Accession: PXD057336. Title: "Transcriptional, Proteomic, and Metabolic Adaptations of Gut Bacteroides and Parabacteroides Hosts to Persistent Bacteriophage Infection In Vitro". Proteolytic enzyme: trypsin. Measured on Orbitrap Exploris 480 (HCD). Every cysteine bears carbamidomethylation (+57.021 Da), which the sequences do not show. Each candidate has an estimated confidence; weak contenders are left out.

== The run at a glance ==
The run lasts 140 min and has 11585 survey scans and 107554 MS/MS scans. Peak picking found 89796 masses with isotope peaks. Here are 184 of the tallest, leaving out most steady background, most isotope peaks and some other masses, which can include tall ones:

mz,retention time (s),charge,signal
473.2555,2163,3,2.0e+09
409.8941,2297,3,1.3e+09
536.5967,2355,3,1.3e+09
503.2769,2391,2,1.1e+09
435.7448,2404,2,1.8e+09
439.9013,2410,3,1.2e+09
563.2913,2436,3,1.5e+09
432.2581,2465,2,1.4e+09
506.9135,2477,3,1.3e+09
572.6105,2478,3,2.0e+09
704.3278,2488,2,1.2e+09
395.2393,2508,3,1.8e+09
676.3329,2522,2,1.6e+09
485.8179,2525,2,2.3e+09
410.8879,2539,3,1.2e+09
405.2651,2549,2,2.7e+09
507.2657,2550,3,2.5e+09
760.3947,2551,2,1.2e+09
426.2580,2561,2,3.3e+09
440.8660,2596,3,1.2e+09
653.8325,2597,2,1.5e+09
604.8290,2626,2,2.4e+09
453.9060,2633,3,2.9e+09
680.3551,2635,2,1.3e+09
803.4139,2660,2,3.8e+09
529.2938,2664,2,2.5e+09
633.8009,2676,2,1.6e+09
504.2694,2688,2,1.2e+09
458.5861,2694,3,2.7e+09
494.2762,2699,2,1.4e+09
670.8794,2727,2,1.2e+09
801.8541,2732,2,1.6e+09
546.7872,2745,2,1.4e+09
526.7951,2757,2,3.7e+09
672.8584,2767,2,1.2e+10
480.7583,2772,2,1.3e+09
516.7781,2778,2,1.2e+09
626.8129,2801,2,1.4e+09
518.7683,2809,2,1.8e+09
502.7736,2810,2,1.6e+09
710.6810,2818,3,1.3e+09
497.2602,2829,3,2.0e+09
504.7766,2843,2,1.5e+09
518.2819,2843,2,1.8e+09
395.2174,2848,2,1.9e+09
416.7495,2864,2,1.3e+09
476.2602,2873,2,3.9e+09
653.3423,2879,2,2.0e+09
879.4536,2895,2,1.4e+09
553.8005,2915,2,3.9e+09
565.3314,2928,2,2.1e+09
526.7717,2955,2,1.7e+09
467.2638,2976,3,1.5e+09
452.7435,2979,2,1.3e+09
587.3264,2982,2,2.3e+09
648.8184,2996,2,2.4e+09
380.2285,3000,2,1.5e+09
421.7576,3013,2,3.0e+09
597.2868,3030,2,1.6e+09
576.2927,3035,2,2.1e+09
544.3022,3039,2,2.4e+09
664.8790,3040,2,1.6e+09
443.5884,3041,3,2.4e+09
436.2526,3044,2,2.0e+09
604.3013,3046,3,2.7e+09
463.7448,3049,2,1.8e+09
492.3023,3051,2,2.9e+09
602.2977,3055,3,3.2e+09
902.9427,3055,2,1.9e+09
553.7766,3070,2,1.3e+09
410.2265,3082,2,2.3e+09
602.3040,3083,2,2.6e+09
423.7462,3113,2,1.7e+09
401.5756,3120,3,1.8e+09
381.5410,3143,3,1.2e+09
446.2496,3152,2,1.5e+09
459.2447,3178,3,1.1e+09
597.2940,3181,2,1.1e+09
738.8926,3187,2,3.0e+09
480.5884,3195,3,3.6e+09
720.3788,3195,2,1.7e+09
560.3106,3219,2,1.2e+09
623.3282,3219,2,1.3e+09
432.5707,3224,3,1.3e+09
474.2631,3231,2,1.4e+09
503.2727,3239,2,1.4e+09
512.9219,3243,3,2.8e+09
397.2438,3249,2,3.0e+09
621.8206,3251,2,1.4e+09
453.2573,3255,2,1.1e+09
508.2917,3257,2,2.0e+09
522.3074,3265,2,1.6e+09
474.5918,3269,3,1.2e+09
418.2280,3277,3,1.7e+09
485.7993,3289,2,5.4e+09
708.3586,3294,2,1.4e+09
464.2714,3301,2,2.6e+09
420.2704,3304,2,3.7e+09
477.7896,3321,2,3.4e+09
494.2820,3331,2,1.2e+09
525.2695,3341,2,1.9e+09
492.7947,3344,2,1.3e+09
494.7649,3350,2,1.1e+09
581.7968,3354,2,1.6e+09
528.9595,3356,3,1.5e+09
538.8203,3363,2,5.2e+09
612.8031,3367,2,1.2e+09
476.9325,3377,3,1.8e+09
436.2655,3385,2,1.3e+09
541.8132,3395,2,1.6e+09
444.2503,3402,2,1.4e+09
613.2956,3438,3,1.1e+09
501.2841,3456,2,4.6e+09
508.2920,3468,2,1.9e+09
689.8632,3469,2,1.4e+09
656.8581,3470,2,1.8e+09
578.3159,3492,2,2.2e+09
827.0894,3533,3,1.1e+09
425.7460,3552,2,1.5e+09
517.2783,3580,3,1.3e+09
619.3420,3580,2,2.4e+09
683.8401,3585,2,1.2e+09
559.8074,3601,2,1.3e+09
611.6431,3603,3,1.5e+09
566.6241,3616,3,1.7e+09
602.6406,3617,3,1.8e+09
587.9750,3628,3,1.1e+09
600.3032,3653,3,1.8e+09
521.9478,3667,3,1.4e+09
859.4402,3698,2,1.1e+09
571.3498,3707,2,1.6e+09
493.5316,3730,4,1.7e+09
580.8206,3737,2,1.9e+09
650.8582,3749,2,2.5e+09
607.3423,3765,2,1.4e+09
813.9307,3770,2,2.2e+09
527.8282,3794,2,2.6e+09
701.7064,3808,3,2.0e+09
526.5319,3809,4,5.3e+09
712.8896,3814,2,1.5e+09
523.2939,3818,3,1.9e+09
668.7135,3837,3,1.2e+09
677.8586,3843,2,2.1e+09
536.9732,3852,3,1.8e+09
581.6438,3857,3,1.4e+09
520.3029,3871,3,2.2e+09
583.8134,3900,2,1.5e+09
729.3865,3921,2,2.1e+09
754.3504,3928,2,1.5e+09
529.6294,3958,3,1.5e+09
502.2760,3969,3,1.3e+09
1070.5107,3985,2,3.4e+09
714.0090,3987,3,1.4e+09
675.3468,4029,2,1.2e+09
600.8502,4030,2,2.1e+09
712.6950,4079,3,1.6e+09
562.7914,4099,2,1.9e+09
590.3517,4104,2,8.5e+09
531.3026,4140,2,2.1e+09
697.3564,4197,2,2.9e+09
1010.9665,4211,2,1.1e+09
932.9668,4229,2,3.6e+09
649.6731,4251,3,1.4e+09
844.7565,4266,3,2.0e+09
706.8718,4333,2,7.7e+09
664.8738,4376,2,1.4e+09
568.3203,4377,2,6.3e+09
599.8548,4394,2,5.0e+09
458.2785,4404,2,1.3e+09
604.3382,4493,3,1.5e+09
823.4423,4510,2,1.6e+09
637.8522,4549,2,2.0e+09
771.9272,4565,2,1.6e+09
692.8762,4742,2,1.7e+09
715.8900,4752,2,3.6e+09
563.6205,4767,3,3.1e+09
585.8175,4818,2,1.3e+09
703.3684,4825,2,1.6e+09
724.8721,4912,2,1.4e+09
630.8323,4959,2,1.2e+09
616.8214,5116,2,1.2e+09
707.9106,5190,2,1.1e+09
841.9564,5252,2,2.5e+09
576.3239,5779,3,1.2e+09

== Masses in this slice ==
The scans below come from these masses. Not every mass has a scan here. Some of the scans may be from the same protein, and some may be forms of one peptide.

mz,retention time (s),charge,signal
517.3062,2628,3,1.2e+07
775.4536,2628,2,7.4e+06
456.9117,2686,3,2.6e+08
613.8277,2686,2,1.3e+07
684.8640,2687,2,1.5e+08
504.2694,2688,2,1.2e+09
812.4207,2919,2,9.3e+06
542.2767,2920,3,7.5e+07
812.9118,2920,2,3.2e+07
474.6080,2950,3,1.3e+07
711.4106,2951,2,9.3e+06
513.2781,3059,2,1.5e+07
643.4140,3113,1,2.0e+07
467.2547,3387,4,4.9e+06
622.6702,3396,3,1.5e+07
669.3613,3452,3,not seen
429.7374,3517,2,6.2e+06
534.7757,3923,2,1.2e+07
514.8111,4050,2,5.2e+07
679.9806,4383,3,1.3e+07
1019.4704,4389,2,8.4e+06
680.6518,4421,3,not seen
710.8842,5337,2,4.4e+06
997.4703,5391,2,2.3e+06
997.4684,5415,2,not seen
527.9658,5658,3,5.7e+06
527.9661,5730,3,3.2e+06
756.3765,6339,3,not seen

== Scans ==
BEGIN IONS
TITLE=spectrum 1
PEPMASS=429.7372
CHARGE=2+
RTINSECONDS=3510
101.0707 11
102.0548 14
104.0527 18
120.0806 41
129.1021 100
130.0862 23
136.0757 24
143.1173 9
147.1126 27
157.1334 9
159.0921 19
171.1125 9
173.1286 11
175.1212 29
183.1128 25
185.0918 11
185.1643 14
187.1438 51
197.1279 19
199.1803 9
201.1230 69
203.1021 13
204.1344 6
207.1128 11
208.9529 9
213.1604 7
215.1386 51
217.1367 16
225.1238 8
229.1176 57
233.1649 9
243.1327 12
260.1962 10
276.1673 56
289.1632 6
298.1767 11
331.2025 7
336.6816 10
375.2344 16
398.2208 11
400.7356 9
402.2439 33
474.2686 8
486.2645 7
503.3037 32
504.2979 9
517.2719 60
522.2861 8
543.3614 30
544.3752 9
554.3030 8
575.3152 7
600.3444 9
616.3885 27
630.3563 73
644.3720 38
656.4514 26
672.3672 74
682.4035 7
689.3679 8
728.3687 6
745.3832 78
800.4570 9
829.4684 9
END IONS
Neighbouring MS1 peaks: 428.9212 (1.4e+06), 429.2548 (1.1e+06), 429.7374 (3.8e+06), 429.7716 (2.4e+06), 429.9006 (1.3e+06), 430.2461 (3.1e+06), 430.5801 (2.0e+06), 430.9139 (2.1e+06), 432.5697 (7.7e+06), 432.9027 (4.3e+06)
Leading candidate: LDIDLNR
Match probability: 99%
Protein: ATP-dependent Clp protease ATP-binding subunit (DW712_12715, A0A415AG23, Bacteroides intestinalis)
Identified fragments: 745.3832 = y6, 630.3563 = y5, 201.1230 = a2, 517.2719 = y4, 229.1176 = b2, 402.2439 = y3, 175.1212 = y1, 289.1632 = y2

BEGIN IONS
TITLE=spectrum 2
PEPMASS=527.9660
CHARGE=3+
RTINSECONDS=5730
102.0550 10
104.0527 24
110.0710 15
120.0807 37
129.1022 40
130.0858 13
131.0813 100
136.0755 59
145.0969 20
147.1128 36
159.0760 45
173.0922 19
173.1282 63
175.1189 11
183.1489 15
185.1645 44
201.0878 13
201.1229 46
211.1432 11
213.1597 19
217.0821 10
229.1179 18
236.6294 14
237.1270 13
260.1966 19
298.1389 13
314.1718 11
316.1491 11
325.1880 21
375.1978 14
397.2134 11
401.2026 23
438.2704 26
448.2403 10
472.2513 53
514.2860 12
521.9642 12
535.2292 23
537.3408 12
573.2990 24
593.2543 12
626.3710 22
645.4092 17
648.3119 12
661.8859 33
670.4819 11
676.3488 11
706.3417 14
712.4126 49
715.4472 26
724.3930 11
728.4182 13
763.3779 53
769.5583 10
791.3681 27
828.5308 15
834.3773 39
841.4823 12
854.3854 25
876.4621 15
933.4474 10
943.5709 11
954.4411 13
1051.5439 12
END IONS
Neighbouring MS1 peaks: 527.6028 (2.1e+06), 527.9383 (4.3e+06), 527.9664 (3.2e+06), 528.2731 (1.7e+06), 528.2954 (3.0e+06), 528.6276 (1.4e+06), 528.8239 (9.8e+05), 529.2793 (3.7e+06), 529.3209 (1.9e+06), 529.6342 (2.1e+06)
Leading candidate: SATADTEHVLLAILK
Match probability: 99%
Protein: ATP-dependent Clp protease ATP-binding subunit (DW712_12715, A0A415AG23, Bacteroides intestinalis)
Identified fragments: 131.0813 = a2, 712.4126 = y13 2+, 159.0760 = b2, 129.1022 = y1-H2O, 147.1128 = y1, 661.8859 = y12 2+, 626.3710 = y11 2+, 260.1966 = y2, 110.0710 = immonium H, 130.0858 = y1-NH3, 521.9642 = precursor-H2O 3+, 670.4819 = y6, 102.0550 = immonium E, 769.5583 = y7
Apparently also in the isolation window: SIEAIIYSMTPAER, 3+, precursor 527.60. Ions: 175.1189 = y1, 201.1229 = b2, 375.1978 = y3, 401.2026 = b4, 472.2513 = y4, 514.2860 = b5, 573.2990 = y5, 791.3681 = y7, 954.4411 = y8

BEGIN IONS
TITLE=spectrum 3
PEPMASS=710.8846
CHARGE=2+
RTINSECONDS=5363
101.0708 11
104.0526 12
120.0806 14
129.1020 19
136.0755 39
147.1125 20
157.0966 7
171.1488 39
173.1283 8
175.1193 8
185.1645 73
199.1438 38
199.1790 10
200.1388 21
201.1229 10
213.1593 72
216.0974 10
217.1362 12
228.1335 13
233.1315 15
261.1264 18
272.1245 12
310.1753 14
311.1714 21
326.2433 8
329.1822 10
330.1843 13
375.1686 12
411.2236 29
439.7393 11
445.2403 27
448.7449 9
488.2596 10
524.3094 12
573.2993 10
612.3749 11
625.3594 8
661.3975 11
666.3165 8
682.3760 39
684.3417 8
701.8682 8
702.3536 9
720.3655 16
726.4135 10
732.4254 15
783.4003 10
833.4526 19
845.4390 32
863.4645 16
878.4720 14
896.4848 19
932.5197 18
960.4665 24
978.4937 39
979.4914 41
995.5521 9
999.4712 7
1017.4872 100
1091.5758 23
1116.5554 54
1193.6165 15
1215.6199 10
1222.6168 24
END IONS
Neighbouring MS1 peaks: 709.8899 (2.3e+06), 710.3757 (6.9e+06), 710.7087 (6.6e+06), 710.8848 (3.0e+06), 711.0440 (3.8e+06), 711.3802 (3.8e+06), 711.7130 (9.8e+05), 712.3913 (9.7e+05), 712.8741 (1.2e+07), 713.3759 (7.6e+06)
Leading candidate: VVMLDMASVVAGTK
Match probability: 90%
Protein: ATP-dependent Clp protease ATP-binding subunit (DW712_12715, A0A415AG23, Bacteroides intestinalis)
Identified fragments: 979.4914 = y10 M+1, 978.4937 = y10, 171.1488 = a2, 199.1438 = b2, 1222.6168 = y12, 1091.5758 = y11, 147.1125 = y1, 129.1020 = y1-H2O, 863.4645 = y9, 732.4254 = y8, 330.1843 = b3, 228.1335 = VAG internal, 104.0526 = immonium M, 329.1822 = VAGT internal, 701.8682 = precursor-H2O 2+
Apparently also in the isolation window: IVISQANSTVVGDYGTITYK, 3+, precursor 710.38. Ions: 213.1593 = b2, 310.1753 = y2, 326.2433 = b3, 411.2236 = y3, 524.3094 = y4, 612.3749 = b6, 625.3594 = y5, 682.3760 = y6, 726.4135 = b7, 845.4390 = y7, 960.4665 = y8, 1017.4872 = y9, 1116.5554 = y10, 1215.6199 = y11

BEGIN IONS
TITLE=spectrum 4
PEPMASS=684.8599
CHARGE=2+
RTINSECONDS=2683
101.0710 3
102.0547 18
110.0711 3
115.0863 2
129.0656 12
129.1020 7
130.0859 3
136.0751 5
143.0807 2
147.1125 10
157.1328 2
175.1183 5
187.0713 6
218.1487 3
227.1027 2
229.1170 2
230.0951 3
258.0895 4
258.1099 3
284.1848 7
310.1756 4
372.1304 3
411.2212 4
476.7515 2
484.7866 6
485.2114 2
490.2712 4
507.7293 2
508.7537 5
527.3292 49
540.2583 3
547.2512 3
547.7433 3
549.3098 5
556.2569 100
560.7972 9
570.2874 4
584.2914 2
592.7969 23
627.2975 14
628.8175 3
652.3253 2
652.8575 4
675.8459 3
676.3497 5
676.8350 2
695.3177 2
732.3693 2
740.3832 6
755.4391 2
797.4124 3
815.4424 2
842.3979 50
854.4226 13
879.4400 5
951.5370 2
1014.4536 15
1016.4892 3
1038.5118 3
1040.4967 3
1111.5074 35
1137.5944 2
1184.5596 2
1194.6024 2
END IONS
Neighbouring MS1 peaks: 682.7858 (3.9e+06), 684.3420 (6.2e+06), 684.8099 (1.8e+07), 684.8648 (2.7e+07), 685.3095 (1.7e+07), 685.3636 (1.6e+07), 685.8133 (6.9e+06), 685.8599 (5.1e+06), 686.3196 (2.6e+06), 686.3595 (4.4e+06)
Leading candidate: AAEEGRLDPVVGR
Match probability: 90%
Protein: ATP-dependent Clp protease ATP-binding subunit (DW712_12715, A0A415AG23, Bacteroides intestinalis)
Identified fragments: 842.3979 = b8, 527.3292 = y5, 102.0547 = immonium E, 484.7866 = y9 2+, 175.1183 = y1, 549.3098 = y10 2+, 676.3497 = precursor-NH3 2+, 1038.5118 = b10, 115.0863 = a2, 1137.5944 = b11, 1194.6024 = b12, 143.0807 = b2, 755.4391 = y7, 951.5370 = y9-NH3
Apparently also in the isolation window: AGEPCNLSETYK, 2+, precursor 684.81. Ions: 129.0656 = b2, 147.1125 = y1, 258.1099 = b3, 310.1756 = y2, 411.2212 = y3, 627.2975 = y5, 740.3832 = y6, 854.4226 = y7, 1014.4536 = y8, 1111.5074 = y9

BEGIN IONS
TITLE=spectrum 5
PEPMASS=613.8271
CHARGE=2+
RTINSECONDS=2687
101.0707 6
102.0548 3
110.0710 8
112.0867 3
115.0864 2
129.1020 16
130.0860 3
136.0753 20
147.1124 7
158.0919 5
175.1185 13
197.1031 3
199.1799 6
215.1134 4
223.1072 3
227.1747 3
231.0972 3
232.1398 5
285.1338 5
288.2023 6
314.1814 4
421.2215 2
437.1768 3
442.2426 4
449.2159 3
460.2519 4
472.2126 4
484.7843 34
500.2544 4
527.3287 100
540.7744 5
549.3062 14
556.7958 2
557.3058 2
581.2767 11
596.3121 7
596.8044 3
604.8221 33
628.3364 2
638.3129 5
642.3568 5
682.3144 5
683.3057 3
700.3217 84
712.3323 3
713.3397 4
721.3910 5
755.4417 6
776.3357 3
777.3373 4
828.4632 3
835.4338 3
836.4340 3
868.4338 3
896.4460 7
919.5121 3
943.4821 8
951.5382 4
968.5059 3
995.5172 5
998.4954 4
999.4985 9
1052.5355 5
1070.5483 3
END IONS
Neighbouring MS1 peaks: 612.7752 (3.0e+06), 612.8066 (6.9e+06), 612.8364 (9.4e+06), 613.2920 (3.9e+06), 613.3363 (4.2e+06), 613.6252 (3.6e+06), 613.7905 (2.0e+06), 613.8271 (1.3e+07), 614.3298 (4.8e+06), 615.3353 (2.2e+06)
Compared with scan 4, the neutral mass is about 142.07 Da lighter. The two peak together, so the shorter may have broken off the longer in the ion source. Shared peaks include scan 4's y1, y5, y7, y9 2+ and y10 2+. Shifted by that mass: that scan's b8 to 700.3217 (b6 here), b10 to 896.4460 (b8 here), b11 to 995.5172 (b9 here), b12 to 1052.5355 (b10 here).
Leading candidate: EEGRLDPVVGR
Match probability: 99%
Protein: ATP-dependent Clp protease ATP-binding subunit (DW712_12715, A0A415AG23, Bacteroides intestinalis)
Identified fragments: 527.3287 = y5, 700.3217 = b6, 484.7843 = y9 2+, 604.8221 = precursor-H2O 2+, 549.3062 = y10 2+, 175.1185 = y1, 896.4460 = b8, 755.4417 = y7, 682.3144 = b6-H2O, 232.1398 = y2, 642.3568 = y6, 1052.5355 = b10, 995.5172 = b9, 158.0919 = y1-NH3, 215.1134 = y2-NH3, 442.2426 = GRLD internal, 951.5382 = y9-NH3, 314.1814 = y3-NH3, 472.2126 = b4, 102.0548 = a1, 112.0867 = immonium R-NH3, 231.0972 = a2

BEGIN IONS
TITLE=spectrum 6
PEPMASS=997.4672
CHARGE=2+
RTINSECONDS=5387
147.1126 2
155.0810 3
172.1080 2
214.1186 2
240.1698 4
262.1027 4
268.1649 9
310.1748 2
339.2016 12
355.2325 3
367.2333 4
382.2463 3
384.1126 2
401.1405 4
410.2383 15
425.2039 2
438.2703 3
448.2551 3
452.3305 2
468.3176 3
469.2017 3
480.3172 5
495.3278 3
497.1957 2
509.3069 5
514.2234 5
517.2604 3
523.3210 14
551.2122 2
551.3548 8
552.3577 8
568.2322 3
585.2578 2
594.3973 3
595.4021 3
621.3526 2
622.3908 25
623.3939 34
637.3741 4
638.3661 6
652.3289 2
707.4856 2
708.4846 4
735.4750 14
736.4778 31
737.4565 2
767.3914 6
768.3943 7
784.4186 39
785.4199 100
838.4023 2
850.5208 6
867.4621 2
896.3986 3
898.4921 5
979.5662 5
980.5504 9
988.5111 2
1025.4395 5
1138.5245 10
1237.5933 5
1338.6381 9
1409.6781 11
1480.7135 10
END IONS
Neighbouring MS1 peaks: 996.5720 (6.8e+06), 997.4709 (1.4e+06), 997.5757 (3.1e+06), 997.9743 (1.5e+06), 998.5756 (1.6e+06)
Leading candidate: DGNNLAATVLEEDNIDYK
Match probability: 99%
Protein: ATP-dependent Clp protease ATP-binding subunit (DW712_12715, A0A415AG23, Bacteroides intestinalis)
Identified fragments: 1409.6781 = y12, 1138.5245 = y9, 1480.7135 = y13, 1338.6381 = y11, 1237.5933 = y10, 514.2234 = b5, 1025.4395 = y8, 401.1405 = b4, 896.3986 = y7, 568.2322 = b6-NH3, 425.2039 = y3, 497.1957 = b5-NH3, 652.3289 = y5, 838.4023 = b9-H2O, 310.1748 = y2, 585.2578 = b6, 384.1126 = b4-NH3, 147.1126 = y1

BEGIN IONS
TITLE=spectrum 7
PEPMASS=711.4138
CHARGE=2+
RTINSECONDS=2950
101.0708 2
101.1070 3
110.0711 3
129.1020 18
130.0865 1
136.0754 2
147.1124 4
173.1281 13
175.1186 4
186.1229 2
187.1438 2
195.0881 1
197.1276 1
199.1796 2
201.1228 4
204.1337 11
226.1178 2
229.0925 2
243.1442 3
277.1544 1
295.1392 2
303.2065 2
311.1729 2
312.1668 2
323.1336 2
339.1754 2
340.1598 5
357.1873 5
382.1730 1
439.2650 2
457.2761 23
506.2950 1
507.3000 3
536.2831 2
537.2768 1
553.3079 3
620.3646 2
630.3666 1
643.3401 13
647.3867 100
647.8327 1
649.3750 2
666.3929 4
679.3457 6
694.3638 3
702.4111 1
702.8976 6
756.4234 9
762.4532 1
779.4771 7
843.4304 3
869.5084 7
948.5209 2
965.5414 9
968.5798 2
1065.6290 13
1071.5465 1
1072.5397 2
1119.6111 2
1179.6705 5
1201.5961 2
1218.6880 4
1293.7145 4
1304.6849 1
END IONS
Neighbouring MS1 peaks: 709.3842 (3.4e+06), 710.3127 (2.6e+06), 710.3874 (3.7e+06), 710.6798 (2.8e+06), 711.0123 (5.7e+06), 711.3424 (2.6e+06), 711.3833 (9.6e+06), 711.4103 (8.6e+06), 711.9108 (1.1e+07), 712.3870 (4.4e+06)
Leading candidate: KNNPVLIGEPGVGK
Match probability: 90%
Protein: ATP-dependent Clp protease ATP-binding subunit (DW712_12715, A0A415AG23, Bacteroides intestinalis)
Identified fragments: 457.2761 = y5, 129.1020 = y1-H2O, 1065.6290 = y11, 643.3401 = y7, 204.1337 = y2, 965.5414 = b9, 756.4234 = y8, 869.5084 = y9, 779.4771 = b7, 702.8976 = precursor-NH3 2+, 357.1873 = b3, 340.1598 = b3-NH3, 1179.6705 = y12, 666.3929 = b6, 147.1124 = y1, 1293.7145 = y13, 1218.6880 = b12, 553.3079 = b5, 101.1070 = a1, 243.1442 = b2, 311.1729 = NPV internal, 226.1178 = b2-NH3, 1119.6111 = b11, 339.1754 = b3-H2O, 968.5798 = y10, 186.1229 = y2-H2O, 536.2831 = b5-NH3, 948.5209 = b9-NH3, 229.0925 = NN internal, 197.1276 = PV internal, 130.0865 = y1-NH3, 762.4532 = b7-NH3

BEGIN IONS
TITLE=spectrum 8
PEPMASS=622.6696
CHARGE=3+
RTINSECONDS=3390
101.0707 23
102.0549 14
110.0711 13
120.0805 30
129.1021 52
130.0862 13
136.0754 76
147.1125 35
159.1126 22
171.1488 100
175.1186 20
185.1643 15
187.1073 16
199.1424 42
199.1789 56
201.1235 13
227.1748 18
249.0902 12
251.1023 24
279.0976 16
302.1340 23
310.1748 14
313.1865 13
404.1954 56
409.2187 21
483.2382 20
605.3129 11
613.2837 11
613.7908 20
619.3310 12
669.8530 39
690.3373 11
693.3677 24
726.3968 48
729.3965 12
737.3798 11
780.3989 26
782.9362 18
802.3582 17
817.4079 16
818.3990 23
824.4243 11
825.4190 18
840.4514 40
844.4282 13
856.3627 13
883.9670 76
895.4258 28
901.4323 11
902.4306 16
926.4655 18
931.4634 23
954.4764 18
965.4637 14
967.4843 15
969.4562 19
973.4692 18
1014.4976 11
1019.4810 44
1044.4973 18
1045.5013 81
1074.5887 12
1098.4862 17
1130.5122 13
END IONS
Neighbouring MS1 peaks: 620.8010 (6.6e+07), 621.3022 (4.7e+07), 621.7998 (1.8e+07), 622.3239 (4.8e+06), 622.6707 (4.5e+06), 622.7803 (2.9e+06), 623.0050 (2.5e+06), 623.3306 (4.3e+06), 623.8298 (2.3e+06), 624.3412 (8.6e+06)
Leading candidate: VSDIITYSKEEANRLK
Match probability: 99%
Protein: ATP-dependent Clp protease ATP-binding subunit (DW712_12715, A0A415AG23, Bacteroides intestinalis)
Identified fragments: 883.9670 = y15 2+, 136.0754 = immonium Y, 129.1021 = y1-H2O, 726.3968 = y12 2+, 840.4514 = y14 2+, 669.8530 = y11 2+, 147.1125 = y1, 302.1340 = b3, 159.1126 = a2, 782.9362 = y13 2+, 187.1073 = b2, 102.0549 = immonium E, 130.0862 = y1-NH3, 619.3310 = y10 2+, 1074.5887 = y9

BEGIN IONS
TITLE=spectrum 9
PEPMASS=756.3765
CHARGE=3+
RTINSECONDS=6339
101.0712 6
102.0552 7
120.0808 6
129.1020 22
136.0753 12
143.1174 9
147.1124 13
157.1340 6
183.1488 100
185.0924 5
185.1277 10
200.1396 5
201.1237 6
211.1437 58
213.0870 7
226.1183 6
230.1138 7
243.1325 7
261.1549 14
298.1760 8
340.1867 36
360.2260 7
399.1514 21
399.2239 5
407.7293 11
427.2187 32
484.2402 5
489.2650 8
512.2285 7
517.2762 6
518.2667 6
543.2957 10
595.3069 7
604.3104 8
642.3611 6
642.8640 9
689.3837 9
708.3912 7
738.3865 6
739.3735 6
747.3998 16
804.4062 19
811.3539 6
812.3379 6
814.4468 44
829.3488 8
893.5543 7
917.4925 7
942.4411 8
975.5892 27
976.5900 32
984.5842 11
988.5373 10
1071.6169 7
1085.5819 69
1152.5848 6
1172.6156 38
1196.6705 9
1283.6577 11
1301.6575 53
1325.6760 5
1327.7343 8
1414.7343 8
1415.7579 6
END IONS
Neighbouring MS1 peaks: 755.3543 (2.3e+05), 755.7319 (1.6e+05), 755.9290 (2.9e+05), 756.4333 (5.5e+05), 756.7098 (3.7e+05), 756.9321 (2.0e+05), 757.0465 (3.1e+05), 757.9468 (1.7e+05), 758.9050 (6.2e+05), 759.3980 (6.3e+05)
Leading candidate: EIEDDNLLPDADIPLSPMAAK
Match probability: 90%
Protein: ATP-dependent Clp protease ATP-binding subunit (DW712_12715, A0A415AG23, Bacteroides intestinalis)
Identified fragments: 814.4468 = y8, 129.1020 = y1-H2O, 147.1124 = y1, 407.7293 = y8 2+, 942.4411 = b8, 829.3488 = b7, 604.3104 = y6, 243.1325 = b2, 102.0552 = a1, 812.3379 = b7-NH3, 517.2762 = y5, 811.3539 = b7-H2O, 201.1237 = y2-NH3, 200.1396 = y2-H2O, 1325.6760 = y13

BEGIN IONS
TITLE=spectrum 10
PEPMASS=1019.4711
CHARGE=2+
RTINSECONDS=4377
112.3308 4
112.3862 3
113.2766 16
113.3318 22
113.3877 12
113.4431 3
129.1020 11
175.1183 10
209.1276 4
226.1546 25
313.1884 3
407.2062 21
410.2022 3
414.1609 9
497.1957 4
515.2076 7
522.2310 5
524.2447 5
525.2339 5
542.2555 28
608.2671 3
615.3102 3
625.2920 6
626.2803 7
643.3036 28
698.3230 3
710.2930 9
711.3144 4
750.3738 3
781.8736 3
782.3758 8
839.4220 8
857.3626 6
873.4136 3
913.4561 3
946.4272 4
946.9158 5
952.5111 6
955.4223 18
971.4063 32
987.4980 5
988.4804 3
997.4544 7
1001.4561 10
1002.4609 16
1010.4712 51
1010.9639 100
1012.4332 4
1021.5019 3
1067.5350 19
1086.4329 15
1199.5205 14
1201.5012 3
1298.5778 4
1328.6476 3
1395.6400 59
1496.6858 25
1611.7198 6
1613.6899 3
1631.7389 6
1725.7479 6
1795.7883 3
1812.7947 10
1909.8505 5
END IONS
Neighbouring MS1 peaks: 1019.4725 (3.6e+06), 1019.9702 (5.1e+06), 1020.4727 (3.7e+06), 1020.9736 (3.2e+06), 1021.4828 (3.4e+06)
Leading candidate: KPSNDTPVLDNFGMDMTR
Match probability: 99%
Protein: ATP-dependent Clp protease ATP-binding subunit (DW712_12715, A0A415AG23, Bacteroides intestinalis)
Identified fragments: 1010.9639 = precursor-NH3 2+, 1395.6400 = y12, 1010.4712 = precursor-H2O 2+, 971.4063 = y8, 643.3036 = b6, 542.2555 = b5, 1496.6858 = y13, 226.1546 = b2, 407.2062 = y3, 1067.5350 = b10, 955.4223 = y17 2+, 1086.4329 = y9, 1199.5205 = y10, 1812.7947 = y16, 175.1183 = y1, 414.1609 = PSND internal, 710.2930 = y6, 839.4220 = b8, 626.2803 = b6-NH3, 515.2076 = PSNDT internal, 952.5111 = b9, 625.2920 = b6-H2O, 1631.7389 = b15, 1611.7198 = y14, 857.3626 = y7, 1725.7479 = y15, 1909.8505 = y17, 525.2339 = b5-NH3, 524.2447 = b5-H2O, 522.2310 = y4, 946.9158 = y17-NH3 2+, 946.4272 = y17-H2O 2+, 209.1276 = b2-NH3, 1298.5778 = y11, 313.1884 = b3, 410.2022 = b4-NH3, 698.3230 = y12 2+, 615.3102 = a6, 1328.6476 = b12

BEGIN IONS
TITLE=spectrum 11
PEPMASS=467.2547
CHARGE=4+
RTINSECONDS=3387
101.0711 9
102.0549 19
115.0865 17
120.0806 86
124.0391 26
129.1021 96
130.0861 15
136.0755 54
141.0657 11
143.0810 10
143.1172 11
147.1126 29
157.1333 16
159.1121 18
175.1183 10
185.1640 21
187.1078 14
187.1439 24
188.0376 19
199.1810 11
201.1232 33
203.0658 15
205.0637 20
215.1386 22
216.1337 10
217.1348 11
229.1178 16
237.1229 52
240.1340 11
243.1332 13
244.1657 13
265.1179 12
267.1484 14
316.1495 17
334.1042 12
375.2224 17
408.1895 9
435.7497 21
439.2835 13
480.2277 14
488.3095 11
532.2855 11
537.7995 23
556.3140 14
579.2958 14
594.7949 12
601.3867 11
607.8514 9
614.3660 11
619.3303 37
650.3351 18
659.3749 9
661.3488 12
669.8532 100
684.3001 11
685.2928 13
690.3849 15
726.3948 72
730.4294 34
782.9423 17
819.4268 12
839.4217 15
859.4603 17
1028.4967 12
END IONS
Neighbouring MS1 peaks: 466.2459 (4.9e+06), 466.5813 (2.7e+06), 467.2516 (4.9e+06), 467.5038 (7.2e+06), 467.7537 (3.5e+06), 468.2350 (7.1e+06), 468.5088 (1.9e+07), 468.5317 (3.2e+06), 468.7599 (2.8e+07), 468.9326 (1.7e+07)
Same neutral mass as scan 8, in a different charge state and at about the same time. The peaks in common include scan 8's b2, y1, y10 2+, y11 2+, y12 2+ and y13 2+.
Leading candidate: VSDIITYSKEEANRLK
Match probability: 99%
Protein: ATP-dependent Clp protease ATP-binding subunit (DW712_12715, A0A415AG23, Bacteroides intestinalis)
Identified fragments: 669.8532 = y11 2+, 129.1021 = y1-H2O, 726.3948 = y12 2+, 136.0755 = immonium Y, 619.3303 = y10 2+, 730.4294 = y6, 147.1126 = y1, 537.7995 = y9 2+, 102.0549 = immonium E, 159.1121 = a2, 316.1495 = SDI internal, 782.9423 = y13 2+, 859.4603 = y7, 130.0861 = y1-NH3, 187.1078 = b2, 661.3488 = y11-NH3 2+, 601.3867 = y5

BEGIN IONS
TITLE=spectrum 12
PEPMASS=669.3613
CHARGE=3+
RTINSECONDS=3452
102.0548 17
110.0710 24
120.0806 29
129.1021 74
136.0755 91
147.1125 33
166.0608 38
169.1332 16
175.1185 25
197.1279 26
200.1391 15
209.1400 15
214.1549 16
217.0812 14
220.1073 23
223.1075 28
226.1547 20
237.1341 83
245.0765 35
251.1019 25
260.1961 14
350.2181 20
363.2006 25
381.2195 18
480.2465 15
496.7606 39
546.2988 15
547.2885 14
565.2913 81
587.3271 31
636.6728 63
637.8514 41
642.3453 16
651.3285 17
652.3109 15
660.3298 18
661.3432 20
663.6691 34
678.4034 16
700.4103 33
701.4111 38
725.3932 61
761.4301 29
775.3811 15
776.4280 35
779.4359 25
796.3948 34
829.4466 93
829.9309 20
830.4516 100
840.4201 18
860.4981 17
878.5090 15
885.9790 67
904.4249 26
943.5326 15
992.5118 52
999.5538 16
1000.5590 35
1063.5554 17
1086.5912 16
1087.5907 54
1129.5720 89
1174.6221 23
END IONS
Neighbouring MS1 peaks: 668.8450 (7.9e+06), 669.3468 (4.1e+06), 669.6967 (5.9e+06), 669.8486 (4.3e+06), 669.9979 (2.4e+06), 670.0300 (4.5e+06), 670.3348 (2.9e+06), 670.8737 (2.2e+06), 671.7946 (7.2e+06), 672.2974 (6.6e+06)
Leading candidate: VHLTNVNVPKEIEEQEK
Match probability: 75%
Competing matches: other (confidence 25%)
Protein: a variant or close relative of ATP-dependent Clp protease ATP-binding subunit (DW712_12715, A0A415AG23, Bacteroides intestinalis), if the peptide is right
Identified fragments: 1129.5720 = y9, 237.1341 = b2, 565.2913 = y9 2+, 129.1021 = y1-H2O, 147.1125 = y1, 904.4249 = y7, 110.0710 = immonium H, 350.2181 = b3, 102.0548 = immonium E, 209.1400 = a2, 775.3811 = y6
Apparently also in the isolation window: YSSGIELNAVQR, 2+, precursor 668.85. Ions: 175.1185 = y1, 251.1019 = b2, 587.3271 = y5, 700.4103 = y6, 829.4466 = y7, 999.5538 = y9, 1086.5912 = y10

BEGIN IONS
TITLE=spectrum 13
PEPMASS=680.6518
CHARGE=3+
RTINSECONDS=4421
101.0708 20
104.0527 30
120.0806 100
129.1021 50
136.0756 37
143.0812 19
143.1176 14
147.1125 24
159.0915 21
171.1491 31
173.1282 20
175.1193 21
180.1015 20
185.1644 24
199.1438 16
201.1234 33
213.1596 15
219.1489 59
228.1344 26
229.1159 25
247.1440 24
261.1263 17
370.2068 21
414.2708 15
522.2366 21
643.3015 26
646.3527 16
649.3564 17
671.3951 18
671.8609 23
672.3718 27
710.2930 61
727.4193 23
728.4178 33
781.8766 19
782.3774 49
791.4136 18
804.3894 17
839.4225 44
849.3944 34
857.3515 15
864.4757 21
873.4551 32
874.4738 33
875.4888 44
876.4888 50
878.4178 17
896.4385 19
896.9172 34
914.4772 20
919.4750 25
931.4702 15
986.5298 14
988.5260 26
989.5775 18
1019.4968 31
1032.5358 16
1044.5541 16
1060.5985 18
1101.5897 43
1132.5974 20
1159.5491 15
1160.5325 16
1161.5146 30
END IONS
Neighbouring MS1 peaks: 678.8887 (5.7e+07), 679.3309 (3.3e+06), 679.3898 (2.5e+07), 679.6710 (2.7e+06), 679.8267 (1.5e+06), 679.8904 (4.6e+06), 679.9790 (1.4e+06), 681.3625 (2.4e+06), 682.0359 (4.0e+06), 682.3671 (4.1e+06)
Leading candidate: KPSNDTPVLDNFGMDMTR at M+2
Match probability: 90%
Protein: ATP-dependent Clp protease ATP-binding subunit (DW712_12715, A0A415AG23, Bacteroides intestinalis)
Identified fragments: 120.0806 = immonium F, 710.2930 = y6, 839.4225 = b8, 104.0527 = immonium M, 643.3015 = b6, 522.2366 = y4, 175.1193 = y1, 857.3515 = y7

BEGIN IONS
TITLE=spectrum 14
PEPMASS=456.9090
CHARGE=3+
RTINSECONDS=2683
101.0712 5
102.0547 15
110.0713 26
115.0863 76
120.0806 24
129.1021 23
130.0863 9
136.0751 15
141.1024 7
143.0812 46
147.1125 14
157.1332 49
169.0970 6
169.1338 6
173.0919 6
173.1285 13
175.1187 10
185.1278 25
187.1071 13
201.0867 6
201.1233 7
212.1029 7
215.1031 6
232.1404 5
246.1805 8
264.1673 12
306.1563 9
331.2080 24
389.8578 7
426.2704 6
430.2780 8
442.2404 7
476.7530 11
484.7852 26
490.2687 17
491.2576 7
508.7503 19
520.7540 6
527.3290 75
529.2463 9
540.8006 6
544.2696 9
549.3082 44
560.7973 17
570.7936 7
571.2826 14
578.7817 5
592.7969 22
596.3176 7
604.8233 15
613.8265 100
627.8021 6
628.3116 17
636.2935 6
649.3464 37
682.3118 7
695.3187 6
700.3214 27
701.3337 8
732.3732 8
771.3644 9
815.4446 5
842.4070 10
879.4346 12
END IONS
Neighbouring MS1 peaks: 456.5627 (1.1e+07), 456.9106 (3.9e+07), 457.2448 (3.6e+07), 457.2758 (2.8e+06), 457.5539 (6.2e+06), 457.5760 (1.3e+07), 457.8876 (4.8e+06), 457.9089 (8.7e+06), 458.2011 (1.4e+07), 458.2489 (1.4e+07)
Same neutral mass as scan 4, in a different charge state and at about the same time. Shared peaks include that scan's b2, b8, y1, y5, y9 2+ and y10 2+.
Leading candidate: AAEEGRLDPVVGR
Match probability: 90%
Protein: ATP-dependent Clp protease ATP-binding subunit (DW712_12715, A0A415AG23, Bacteroides intestinalis)
Identified fragments: 613.8265 = y11 2+, 115.0863 = a2, 527.3290 = y5, 143.0812 = b2, 549.3082 = y10 2+, 649.3464 = y12 2+, 484.7852 = y9 2+, 331.2080 = y3, 102.0547 = immonium E, 604.8233 = y11-H2O 2+, 264.1673 = y5 2+, 842.4070 = b8, 175.1187 = y1, 430.2780 = y4, 442.2404 = GRLD internal, 173.0919 = AE-CO internal, 201.0867 = AE internal, 232.1404 = y2

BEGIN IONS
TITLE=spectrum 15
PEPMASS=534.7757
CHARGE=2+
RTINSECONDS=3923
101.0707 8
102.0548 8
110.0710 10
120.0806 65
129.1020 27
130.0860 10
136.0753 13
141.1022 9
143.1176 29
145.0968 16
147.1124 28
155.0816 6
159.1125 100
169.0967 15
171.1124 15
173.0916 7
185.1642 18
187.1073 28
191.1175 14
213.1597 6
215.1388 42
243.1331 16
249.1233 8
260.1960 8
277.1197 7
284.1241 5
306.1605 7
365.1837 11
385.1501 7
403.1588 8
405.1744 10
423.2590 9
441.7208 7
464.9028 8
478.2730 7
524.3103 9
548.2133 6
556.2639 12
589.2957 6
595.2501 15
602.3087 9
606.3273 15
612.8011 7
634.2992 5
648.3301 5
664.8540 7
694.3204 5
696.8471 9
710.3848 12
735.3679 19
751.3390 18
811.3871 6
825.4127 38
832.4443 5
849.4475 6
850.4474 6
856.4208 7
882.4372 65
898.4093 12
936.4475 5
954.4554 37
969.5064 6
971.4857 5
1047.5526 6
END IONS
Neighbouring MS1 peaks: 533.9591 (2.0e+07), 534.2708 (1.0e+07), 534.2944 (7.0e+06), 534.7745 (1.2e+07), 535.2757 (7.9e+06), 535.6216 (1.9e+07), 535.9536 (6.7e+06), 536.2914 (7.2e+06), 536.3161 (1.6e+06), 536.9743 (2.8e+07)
Leading candidate: SVFEQLSMK
Match probability: 99%
Protein: ATP-dependent Clp protease ATP-binding subunit (DW712_12715, A0A415AG23, Bacteroides intestinalis)
Identified fragments: 159.1125 = a2, 120.0806 = immonium F, 882.4372 = y7, 187.1073 = b2, 147.1124 = y1, 129.1020 = y1-H2O, 735.3679 = y6, 606.3273 = y5, 169.0967 = b2-H2O, 365.1837 = y3, 130.0860 = y1-NH3, 405.1744 = FEQ internal, 102.0548 = immonium E, 101.0707 = immonium Q, 441.7208 = y7 2+, 478.2730 = y4, 589.2957 = y5-NH3

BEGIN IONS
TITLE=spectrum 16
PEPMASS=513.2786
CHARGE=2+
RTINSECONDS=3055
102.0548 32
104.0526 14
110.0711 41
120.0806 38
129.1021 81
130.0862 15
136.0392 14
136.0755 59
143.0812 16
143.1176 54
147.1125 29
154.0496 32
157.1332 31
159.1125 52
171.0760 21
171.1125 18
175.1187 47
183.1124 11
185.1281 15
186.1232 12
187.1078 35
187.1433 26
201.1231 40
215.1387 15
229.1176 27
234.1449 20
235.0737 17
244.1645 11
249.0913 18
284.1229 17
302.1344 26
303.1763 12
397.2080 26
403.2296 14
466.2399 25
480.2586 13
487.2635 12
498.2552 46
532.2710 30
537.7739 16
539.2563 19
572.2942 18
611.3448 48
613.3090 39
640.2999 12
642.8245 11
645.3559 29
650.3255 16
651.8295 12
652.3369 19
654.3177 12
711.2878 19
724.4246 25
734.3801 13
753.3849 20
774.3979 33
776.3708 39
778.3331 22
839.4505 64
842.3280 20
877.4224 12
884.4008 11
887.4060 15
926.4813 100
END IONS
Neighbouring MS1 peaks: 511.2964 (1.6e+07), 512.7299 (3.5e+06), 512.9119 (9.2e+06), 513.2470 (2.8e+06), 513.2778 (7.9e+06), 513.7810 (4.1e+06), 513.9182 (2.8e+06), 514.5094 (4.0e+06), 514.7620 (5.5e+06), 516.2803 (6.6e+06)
Compared with scan 8, this peptide measures about 840.44 Da lighter. Shared peaks include that scan's b2, b3 and y1. Moved by the same mass: that scan's y9 to 234.1449 (y2 here).
Leading candidate: VSDIITYSK
Match probability: 99%
Protein: ATP-dependent Clp protease ATP-binding subunit (DW712_12715, A0A415AG23, Bacteroides intestinalis)
Identified fragments: 926.4813 = y8, 129.1021 = y1-H2O, 839.4505 = y7, 136.0755 = immonium Y, 159.1125 = a2, 611.3448 = y5, 498.2552 = y4, 187.1078 = b2, 774.3979 = b7-H2O, 147.1125 = y1, 302.1344 = b3, 397.2080 = y3, 724.4246 = y6, 234.1449 = y2, 284.1229 = b3-H2O, 130.0862 = y1-NH3

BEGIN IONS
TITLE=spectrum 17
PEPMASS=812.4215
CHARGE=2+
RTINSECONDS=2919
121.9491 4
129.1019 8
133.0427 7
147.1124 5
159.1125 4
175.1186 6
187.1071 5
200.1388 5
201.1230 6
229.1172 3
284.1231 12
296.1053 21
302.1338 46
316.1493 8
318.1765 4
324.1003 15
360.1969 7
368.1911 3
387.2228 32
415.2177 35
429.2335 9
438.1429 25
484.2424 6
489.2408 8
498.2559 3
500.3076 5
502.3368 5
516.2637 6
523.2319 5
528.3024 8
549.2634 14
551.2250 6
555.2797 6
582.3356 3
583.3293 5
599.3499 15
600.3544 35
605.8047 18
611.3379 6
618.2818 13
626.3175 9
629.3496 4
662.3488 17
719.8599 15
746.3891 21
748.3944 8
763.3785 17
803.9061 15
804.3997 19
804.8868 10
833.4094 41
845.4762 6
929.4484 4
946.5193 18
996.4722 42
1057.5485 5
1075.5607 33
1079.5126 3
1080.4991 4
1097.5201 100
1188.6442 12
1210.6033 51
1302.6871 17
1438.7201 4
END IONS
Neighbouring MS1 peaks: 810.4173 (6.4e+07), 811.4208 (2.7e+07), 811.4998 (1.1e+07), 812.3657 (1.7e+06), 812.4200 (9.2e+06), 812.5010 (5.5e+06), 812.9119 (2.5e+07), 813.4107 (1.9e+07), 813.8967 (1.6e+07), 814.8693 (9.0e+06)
Leading candidate: VSDIIVYSKEEANR at M+1
Match probability: 99%
Protein: a variant or close relative of ATP-dependent Clp protease ATP-binding subunit (DW712_12715, A0A415AG23, Bacteroides intestinalis)
Identified fragments: 302.1338 = b3, 996.4722 = y8, 833.4094 = y7, 415.2177 = b4, 387.2228 = a4, 618.2818 = y5, 284.1231 = b3-H2O, 429.2335 = SDII internal, 528.3024 = b5, 316.1493 = SDI internal, 489.2408 = y4, 360.1969 = y3, 175.1186 = y1, 187.1071 = b2, 500.3076 = a5, 159.1125 = a2

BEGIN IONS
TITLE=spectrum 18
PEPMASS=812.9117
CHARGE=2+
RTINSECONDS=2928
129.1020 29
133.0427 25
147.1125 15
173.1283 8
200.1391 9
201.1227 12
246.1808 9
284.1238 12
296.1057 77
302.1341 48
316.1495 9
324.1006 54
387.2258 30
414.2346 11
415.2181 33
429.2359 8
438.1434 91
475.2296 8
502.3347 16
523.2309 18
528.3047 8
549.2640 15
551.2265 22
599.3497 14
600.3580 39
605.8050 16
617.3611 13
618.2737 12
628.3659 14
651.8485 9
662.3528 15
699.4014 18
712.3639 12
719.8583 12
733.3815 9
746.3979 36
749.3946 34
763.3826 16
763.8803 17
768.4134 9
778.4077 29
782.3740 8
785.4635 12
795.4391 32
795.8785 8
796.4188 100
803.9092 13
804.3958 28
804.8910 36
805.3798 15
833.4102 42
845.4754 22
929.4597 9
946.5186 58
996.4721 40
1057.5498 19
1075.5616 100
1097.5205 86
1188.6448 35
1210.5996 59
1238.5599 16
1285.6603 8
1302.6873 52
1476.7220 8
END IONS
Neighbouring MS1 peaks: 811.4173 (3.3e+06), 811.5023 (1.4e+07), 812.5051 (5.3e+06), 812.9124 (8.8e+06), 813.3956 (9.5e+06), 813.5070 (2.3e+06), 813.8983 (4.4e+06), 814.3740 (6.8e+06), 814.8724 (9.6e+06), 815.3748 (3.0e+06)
Against scan 8, this peptide measures about 241.18 Da lighter. Recurring here: scan 8's b3. Shifted by that mass, divided by the ion's charge: that scan's y9 to 833.4102 (y7 here), y11 2+ to 549.2640 (y9 2+ here), y12 2+ to 605.8050 (y10 2+ here), y13 2+ to 662.3528 (y11 2+ here), y14 2+ to 719.8583 (y12 2+ here).
Leading candidate: VSDIITYSKEEANR
Match probability: 99%
Protein: ATP-dependent Clp protease ATP-binding subunit (DW712_12715, A0A415AG23, Bacteroides intestinalis)
Identified fragments: 1097.5205 = y9, 1210.5996 = y10, 302.1341 = b3, 833.4102 = y7, 996.4721 = y8, 804.8910 = precursor-NH3 2+ M+1, 415.2181 = b4, 387.2258 = a4, 804.3958 = precursor-NH3 2+, 763.8803 = y13 2+ M+1, 605.8050 = y10 2+, 763.3826 = y13 2+, 662.3528 = y11 2+, 549.2640 = y9 2+, 803.9092 = precursor-H2O 2+, 719.8583 = y12 2+, 284.1238 = b3-H2O, 316.1495 = SDI internal, 528.3047 = b5, 429.2359 = SDII internal
Apparently also in the isolation window: CYNIETVEDQKVK, 2+, precursor 813.39. Ions: 147.1125 = y1, 246.1808 = y2, 324.1006 = b2, 438.1434 = b3, 502.3347 = y4, 551.2265 = b4, 617.3611 = y5, 746.3979 = y6, 845.4754 = y7, 946.5186 = y8, 1075.5616 = y9, 1188.6448 = y10, 1302.6873 = y11

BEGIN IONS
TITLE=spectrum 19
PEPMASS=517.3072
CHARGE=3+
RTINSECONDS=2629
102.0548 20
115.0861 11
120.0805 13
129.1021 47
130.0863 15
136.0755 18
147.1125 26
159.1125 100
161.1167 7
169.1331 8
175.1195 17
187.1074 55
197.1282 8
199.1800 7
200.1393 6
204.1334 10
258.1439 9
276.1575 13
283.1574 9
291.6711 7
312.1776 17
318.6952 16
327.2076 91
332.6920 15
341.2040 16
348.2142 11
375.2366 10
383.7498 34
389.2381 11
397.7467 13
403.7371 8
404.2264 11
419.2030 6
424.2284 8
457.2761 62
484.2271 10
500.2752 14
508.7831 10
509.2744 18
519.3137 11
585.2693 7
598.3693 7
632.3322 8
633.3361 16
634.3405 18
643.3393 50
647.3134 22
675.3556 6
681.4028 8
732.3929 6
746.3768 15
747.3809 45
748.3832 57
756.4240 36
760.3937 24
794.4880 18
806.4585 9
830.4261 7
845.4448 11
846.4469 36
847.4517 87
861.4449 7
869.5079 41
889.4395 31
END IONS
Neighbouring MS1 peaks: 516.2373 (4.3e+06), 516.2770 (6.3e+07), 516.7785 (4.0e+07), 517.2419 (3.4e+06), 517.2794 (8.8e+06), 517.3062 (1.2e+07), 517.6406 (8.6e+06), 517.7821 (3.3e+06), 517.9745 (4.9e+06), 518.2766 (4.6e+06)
Relative to scan 7, the neutral mass is about 128.09 Da heavier. Shared peaks include scan 7's y1, y2, y5, y7, y8 and y9. Shifted by that mass: scan 7's b5 to 681.4028 (b6 here), b6 to 794.4880 (b7 here).
Leading candidate: KKNNPVLIGEPGVGK
Match probability: 99%
Protein: ATP-dependent Clp protease ATP-binding subunit (DW712_12715, A0A415AG23, Bacteroides intestinalis)
Identified fragments: 457.2761 = y5, 187.1074 = y2-NH3, 643.3393 = y7, 129.1021 = b2 2+, 869.5079 = y9, 756.4240 = y8, 147.1125 = y1, 102.0548 = immonium E, 794.4880 = b7, 341.2040 = b6 2+, 130.0863 = y1-NH3, 332.6920 = b6-NH3 2+, 397.7467 = b7 2+, 389.2381 = b7-NH3 2+, 204.1334 = y2, 283.1574 = b5-NH3 2+, 681.4028 = b6, 291.6711 = b5 2+
Apparently also in the isolation window: SVVNDIQTR, 2+, precursor 516.28. Ions: 175.1195 = y1, 404.2264 = y3, 632.3322 = y5, 746.3768 = y6, 845.4448 = y7

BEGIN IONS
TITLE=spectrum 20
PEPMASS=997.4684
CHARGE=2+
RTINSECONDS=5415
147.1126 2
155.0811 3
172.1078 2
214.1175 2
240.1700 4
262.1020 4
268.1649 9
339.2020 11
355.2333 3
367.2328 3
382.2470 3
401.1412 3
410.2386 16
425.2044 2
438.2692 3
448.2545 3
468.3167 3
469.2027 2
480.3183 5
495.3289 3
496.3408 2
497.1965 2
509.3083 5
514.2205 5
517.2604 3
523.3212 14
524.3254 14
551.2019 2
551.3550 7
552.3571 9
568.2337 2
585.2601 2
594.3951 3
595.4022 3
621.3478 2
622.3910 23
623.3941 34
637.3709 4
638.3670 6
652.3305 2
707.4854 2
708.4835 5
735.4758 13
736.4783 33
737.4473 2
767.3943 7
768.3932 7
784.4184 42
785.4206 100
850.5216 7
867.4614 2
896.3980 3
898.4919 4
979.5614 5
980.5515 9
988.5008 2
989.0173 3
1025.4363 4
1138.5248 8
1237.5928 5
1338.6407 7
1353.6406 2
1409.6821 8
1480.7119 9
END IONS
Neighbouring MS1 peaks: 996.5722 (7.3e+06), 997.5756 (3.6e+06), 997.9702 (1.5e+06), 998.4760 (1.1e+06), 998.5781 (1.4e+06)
The same precursor as scan 6 and at about the same time. Recurring here: that scan's y5, y7, y8, y9, y10, y11, y12 and y13.
Leading candidate: DGNNLAATVLEEDNIDYK
Match probability: 90%
Protein: ATP-dependent Clp protease ATP-binding subunit (DW712_12715, A0A415AG23, Bacteroides intestinalis)
Identified fragments: 1480.7119 = y13, 1138.5248 = y9, 1409.6821 = y12, 1338.6407 = y11, 1237.5928 = y10, 514.2205 = b5, 1025.4363 = y8, 401.1412 = b4, 896.3980 = y7, 568.2337 = b6-NH3, 425.2044 = y3, 497.1965 = b5-NH3, 652.3305 = y5, 147.1126 = y1, 585.2601 = b6

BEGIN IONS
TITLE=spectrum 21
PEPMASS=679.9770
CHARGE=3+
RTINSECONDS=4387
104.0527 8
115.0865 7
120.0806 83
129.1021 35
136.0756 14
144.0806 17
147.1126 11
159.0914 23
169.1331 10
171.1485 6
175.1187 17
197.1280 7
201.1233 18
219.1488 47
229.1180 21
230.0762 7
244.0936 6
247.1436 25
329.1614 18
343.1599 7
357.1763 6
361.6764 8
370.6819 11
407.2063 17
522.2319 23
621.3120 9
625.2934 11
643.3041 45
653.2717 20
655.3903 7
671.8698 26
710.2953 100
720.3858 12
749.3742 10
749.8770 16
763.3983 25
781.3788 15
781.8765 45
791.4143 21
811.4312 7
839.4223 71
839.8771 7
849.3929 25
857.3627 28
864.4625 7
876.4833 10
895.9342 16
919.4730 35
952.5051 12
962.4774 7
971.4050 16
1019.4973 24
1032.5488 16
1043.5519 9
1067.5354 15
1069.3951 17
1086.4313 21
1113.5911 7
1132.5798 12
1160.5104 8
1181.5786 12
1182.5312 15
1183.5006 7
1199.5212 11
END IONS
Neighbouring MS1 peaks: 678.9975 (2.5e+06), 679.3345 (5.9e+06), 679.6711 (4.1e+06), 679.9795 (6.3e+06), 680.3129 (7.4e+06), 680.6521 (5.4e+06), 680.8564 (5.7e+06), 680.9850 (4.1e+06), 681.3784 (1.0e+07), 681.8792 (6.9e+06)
Same neutral mass as scan 10, in a different charge state and at about the same time. The peaks in common include that scan's y1, y3, y4, y6, y7, y8, y9 and y10.
Leading candidate: KPSNDTPVLDNFGMDMTR
Match probability: 90%
Protein: ATP-dependent Clp protease ATP-binding subunit (DW712_12715, A0A415AG23, Bacteroides intestinalis)
Identified fragments: 710.2953 = y6, 120.0806 = immonium F, 839.4223 = b8, 643.3041 = b6, 857.3627 = y7, 522.2319 = y4, 229.1180 = LD internal, 1086.4313 = y9, 653.2717 = y5, 201.1233 = LD-CO internal, 175.1187 = y1, 407.2063 = y3, 971.4050 = y8, 1067.5354 = b10, 1181.5786 = b11, 952.5051 = b9, 625.2934 = b6-H2O, 1199.5212 = y10, 370.6819 = b7 2+, 169.1331 = PV-CO internal, 361.6764 = b7-H2O 2+, 104.0527 = immonium M, 230.0762 = ND internal, 197.1280 = PV internal, 343.1599 = LDN internal, 811.4312 = a8

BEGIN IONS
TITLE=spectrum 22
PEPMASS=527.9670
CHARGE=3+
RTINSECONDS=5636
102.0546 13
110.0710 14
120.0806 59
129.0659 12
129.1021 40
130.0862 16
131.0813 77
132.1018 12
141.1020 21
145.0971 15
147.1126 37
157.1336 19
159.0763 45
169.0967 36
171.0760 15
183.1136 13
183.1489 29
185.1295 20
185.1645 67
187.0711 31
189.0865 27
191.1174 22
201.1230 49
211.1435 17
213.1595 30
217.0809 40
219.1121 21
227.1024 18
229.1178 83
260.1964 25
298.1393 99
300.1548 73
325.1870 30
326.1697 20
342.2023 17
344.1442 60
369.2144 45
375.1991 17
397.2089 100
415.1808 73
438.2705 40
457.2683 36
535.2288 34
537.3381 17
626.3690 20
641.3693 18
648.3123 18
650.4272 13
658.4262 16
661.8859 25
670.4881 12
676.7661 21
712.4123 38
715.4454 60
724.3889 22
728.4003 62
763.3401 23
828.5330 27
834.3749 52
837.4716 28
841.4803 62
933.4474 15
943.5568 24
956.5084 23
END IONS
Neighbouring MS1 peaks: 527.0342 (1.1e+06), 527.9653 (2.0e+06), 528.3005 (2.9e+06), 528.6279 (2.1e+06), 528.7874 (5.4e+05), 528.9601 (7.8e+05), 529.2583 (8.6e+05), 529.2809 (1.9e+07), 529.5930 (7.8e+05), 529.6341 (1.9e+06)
Same precursor as scan 2, but 2 min earlier. Shared peaks include that scan's b2, y1, y2, y6, y11 2+, y12 2+ and y13 2+.
Leading candidate: SATADTEHVLLAILK
Match probability: 90%
Protein: ATP-dependent Clp protease ATP-binding subunit (DW712_12715, A0A415AG23, Bacteroides intestinalis)
Identified fragments: 131.0813 = a2, 159.0763 = b2, 129.1021 = y1-H2O, 712.4123 = y13 2+, 147.1126 = y1, 260.1964 = y2, 661.8859 = y12 2+, 626.3690 = y11 2+, 130.0862 = y1-NH3, 110.0710 = immonium H, 102.0546 = immonium E, 670.4881 = y6
Apparently also in the isolation window: LVPINLVADICGNGK, 3+, precursor 528.29. Ions: 213.1595 = b2, 375.1991 = y4, 535.2288 = y5, 537.3381 = b5, 648.3123 = y6, 650.4272 = b6, 763.3401 = y7, 834.3749 = y8, 933.4474 = y9

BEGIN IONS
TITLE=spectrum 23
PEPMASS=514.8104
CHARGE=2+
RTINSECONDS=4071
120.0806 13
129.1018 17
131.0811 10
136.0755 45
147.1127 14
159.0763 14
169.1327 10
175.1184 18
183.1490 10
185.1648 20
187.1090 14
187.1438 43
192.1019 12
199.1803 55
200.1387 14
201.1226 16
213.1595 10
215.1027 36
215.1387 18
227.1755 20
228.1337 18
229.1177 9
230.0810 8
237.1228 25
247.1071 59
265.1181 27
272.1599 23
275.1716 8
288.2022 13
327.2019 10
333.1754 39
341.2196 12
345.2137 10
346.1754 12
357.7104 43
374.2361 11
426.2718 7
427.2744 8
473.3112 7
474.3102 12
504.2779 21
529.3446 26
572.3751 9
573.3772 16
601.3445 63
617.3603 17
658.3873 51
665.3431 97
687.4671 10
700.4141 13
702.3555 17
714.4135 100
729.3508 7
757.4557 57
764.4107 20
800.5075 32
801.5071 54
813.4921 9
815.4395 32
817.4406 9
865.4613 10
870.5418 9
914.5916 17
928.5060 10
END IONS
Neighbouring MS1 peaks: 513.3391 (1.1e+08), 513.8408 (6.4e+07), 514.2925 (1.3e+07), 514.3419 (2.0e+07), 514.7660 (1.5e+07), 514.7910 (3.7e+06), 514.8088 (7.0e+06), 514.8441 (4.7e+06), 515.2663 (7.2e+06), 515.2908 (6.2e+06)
Leading candidate: SAIVEGLALR
Match probability: 90%
Protein: ATP-dependent Clp protease ATP-binding subunit (DW712_12715, A0A415AG23, Bacteroides intestinalis)
Identified fragments: 757.4557 = y7, 658.3873 = y6, 529.3446 = y5, 272.1599 = b3, 175.1184 = y1, 159.0763 = b2, 288.2022 = y2, 131.0811 = a2, 870.5418 = y8
Apparently also in the isolation window: ILNIVVVQK, 2+, precursor 513.34. Ions: 147.1127 = y1, 227.1755 = b2, 275.1716 = y2, 341.2196 = b3, 374.2361 = y3, 473.3112 = y4, 572.3751 = y5

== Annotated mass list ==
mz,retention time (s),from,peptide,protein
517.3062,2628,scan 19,KKNNPVLIGEPGVGK,ATP-dependent Clp protease ATP-binding subunit (A0A415AG23)
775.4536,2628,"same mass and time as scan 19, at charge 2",KKNNPVLIGEPGVGK,ATP-dependent Clp protease ATP-binding subunit (A0A415AG23)
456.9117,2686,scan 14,AAEEGRLDPVVGR,ATP-dependent Clp protease ATP-binding subunit (A0A415AG23)
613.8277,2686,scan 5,EEGRLDPVVGR,ATP-dependent Clp protease ATP-binding subunit (A0A415AG23)
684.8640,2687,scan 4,AAEEGRLDPVVGR,ATP-dependent Clp protease ATP-binding subunit (A0A415AG23)
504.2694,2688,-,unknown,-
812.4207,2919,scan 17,VSDIIVYSKEEANR at M+1,a variant or close relative of ATP-dependent Clp protease ATP-binding subunit (A0A415AG23)
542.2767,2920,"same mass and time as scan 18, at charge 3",VSDIITYSKEEANR,ATP-dependent Clp protease ATP-binding subunit (A0A415AG23)
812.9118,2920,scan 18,VSDIITYSKEEANR,ATP-dependent Clp protease ATP-binding subunit (A0A415AG23)
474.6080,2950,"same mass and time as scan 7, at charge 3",KNNPVLIGEPGVGK,ATP-dependent Clp protease ATP-binding subunit (A0A415AG23)
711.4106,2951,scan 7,KNNPVLIGEPGVGK,ATP-dependent Clp protease ATP-binding subunit (A0A415AG23)
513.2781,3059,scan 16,VSDIITYSK,ATP-dependent Clp protease ATP-binding subunit (A0A415AG23)
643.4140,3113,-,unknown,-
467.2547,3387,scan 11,VSDIITYSKEEANRLK,ATP-dependent Clp protease ATP-binding subunit (A0A415AG23)
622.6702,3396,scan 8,VSDIITYSKEEANRLK,ATP-dependent Clp protease ATP-binding subunit (A0A415AG23)
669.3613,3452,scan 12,VHLTNVNVPKEIEEQEK (uncertain),"a variant or close relative of ATP-dependent Clp protease ATP-binding subunit (A0A415AG23), if the peptide is right"
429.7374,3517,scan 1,LDIDLNR,ATP-dependent Clp protease ATP-binding subunit (A0A415AG23)
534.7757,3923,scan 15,SVFEQLSMK,ATP-dependent Clp protease ATP-binding subunit (A0A415AG23)
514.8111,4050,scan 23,SAIVEGLALR,ATP-dependent Clp protease ATP-binding subunit (A0A415AG23)
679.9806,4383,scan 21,KPSNDTPVLDNFGMDMTR,ATP-dependent Clp protease ATP-binding subunit (A0A415AG23)
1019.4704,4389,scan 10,KPSNDTPVLDNFGMDMTR,ATP-dependent Clp protease ATP-binding subunit (A0A415AG23)
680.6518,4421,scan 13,KPSNDTPVLDNFGMDMTR at M+2,ATP-dependent Clp protease ATP-binding subunit (A0A415AG23)
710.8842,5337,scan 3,VVMLDMASVVAGTK,ATP-dependent Clp protease ATP-binding subunit (A0A415AG23)
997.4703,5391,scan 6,DGNNLAATVLEEDNIDYK,ATP-dependent Clp protease ATP-binding subunit (A0A415AG23)
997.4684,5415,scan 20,DGNNLAATVLEEDNIDYK,ATP-dependent Clp protease ATP-binding subunit (A0A415AG23)
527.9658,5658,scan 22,SATADTEHVLLAILK,ATP-dependent Clp protease ATP-binding subunit (A0A415AG23)
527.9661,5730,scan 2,SATADTEHVLLAILK,ATP-dependent Clp protease ATP-binding subunit (A0A415AG23)
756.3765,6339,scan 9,EIEDDNLLPDADIPLSPMAAK,ATP-dependent Clp protease ATP-binding subunit (A0A415AG23)

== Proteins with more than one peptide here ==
- Scans 1, 2, 3, 4, 5, 6, 7, 8, 9, 10, 11, 13, 14, 15, 16, 17, 18, 19, 20, 21, 22 and 23: 16 peptides of ATP-dependent Clp protease ATP-binding subunit (DW712_12715, A0A415AG23, Bacteroides intestinalis) or of its close relatives. Scan 12 may belong here too.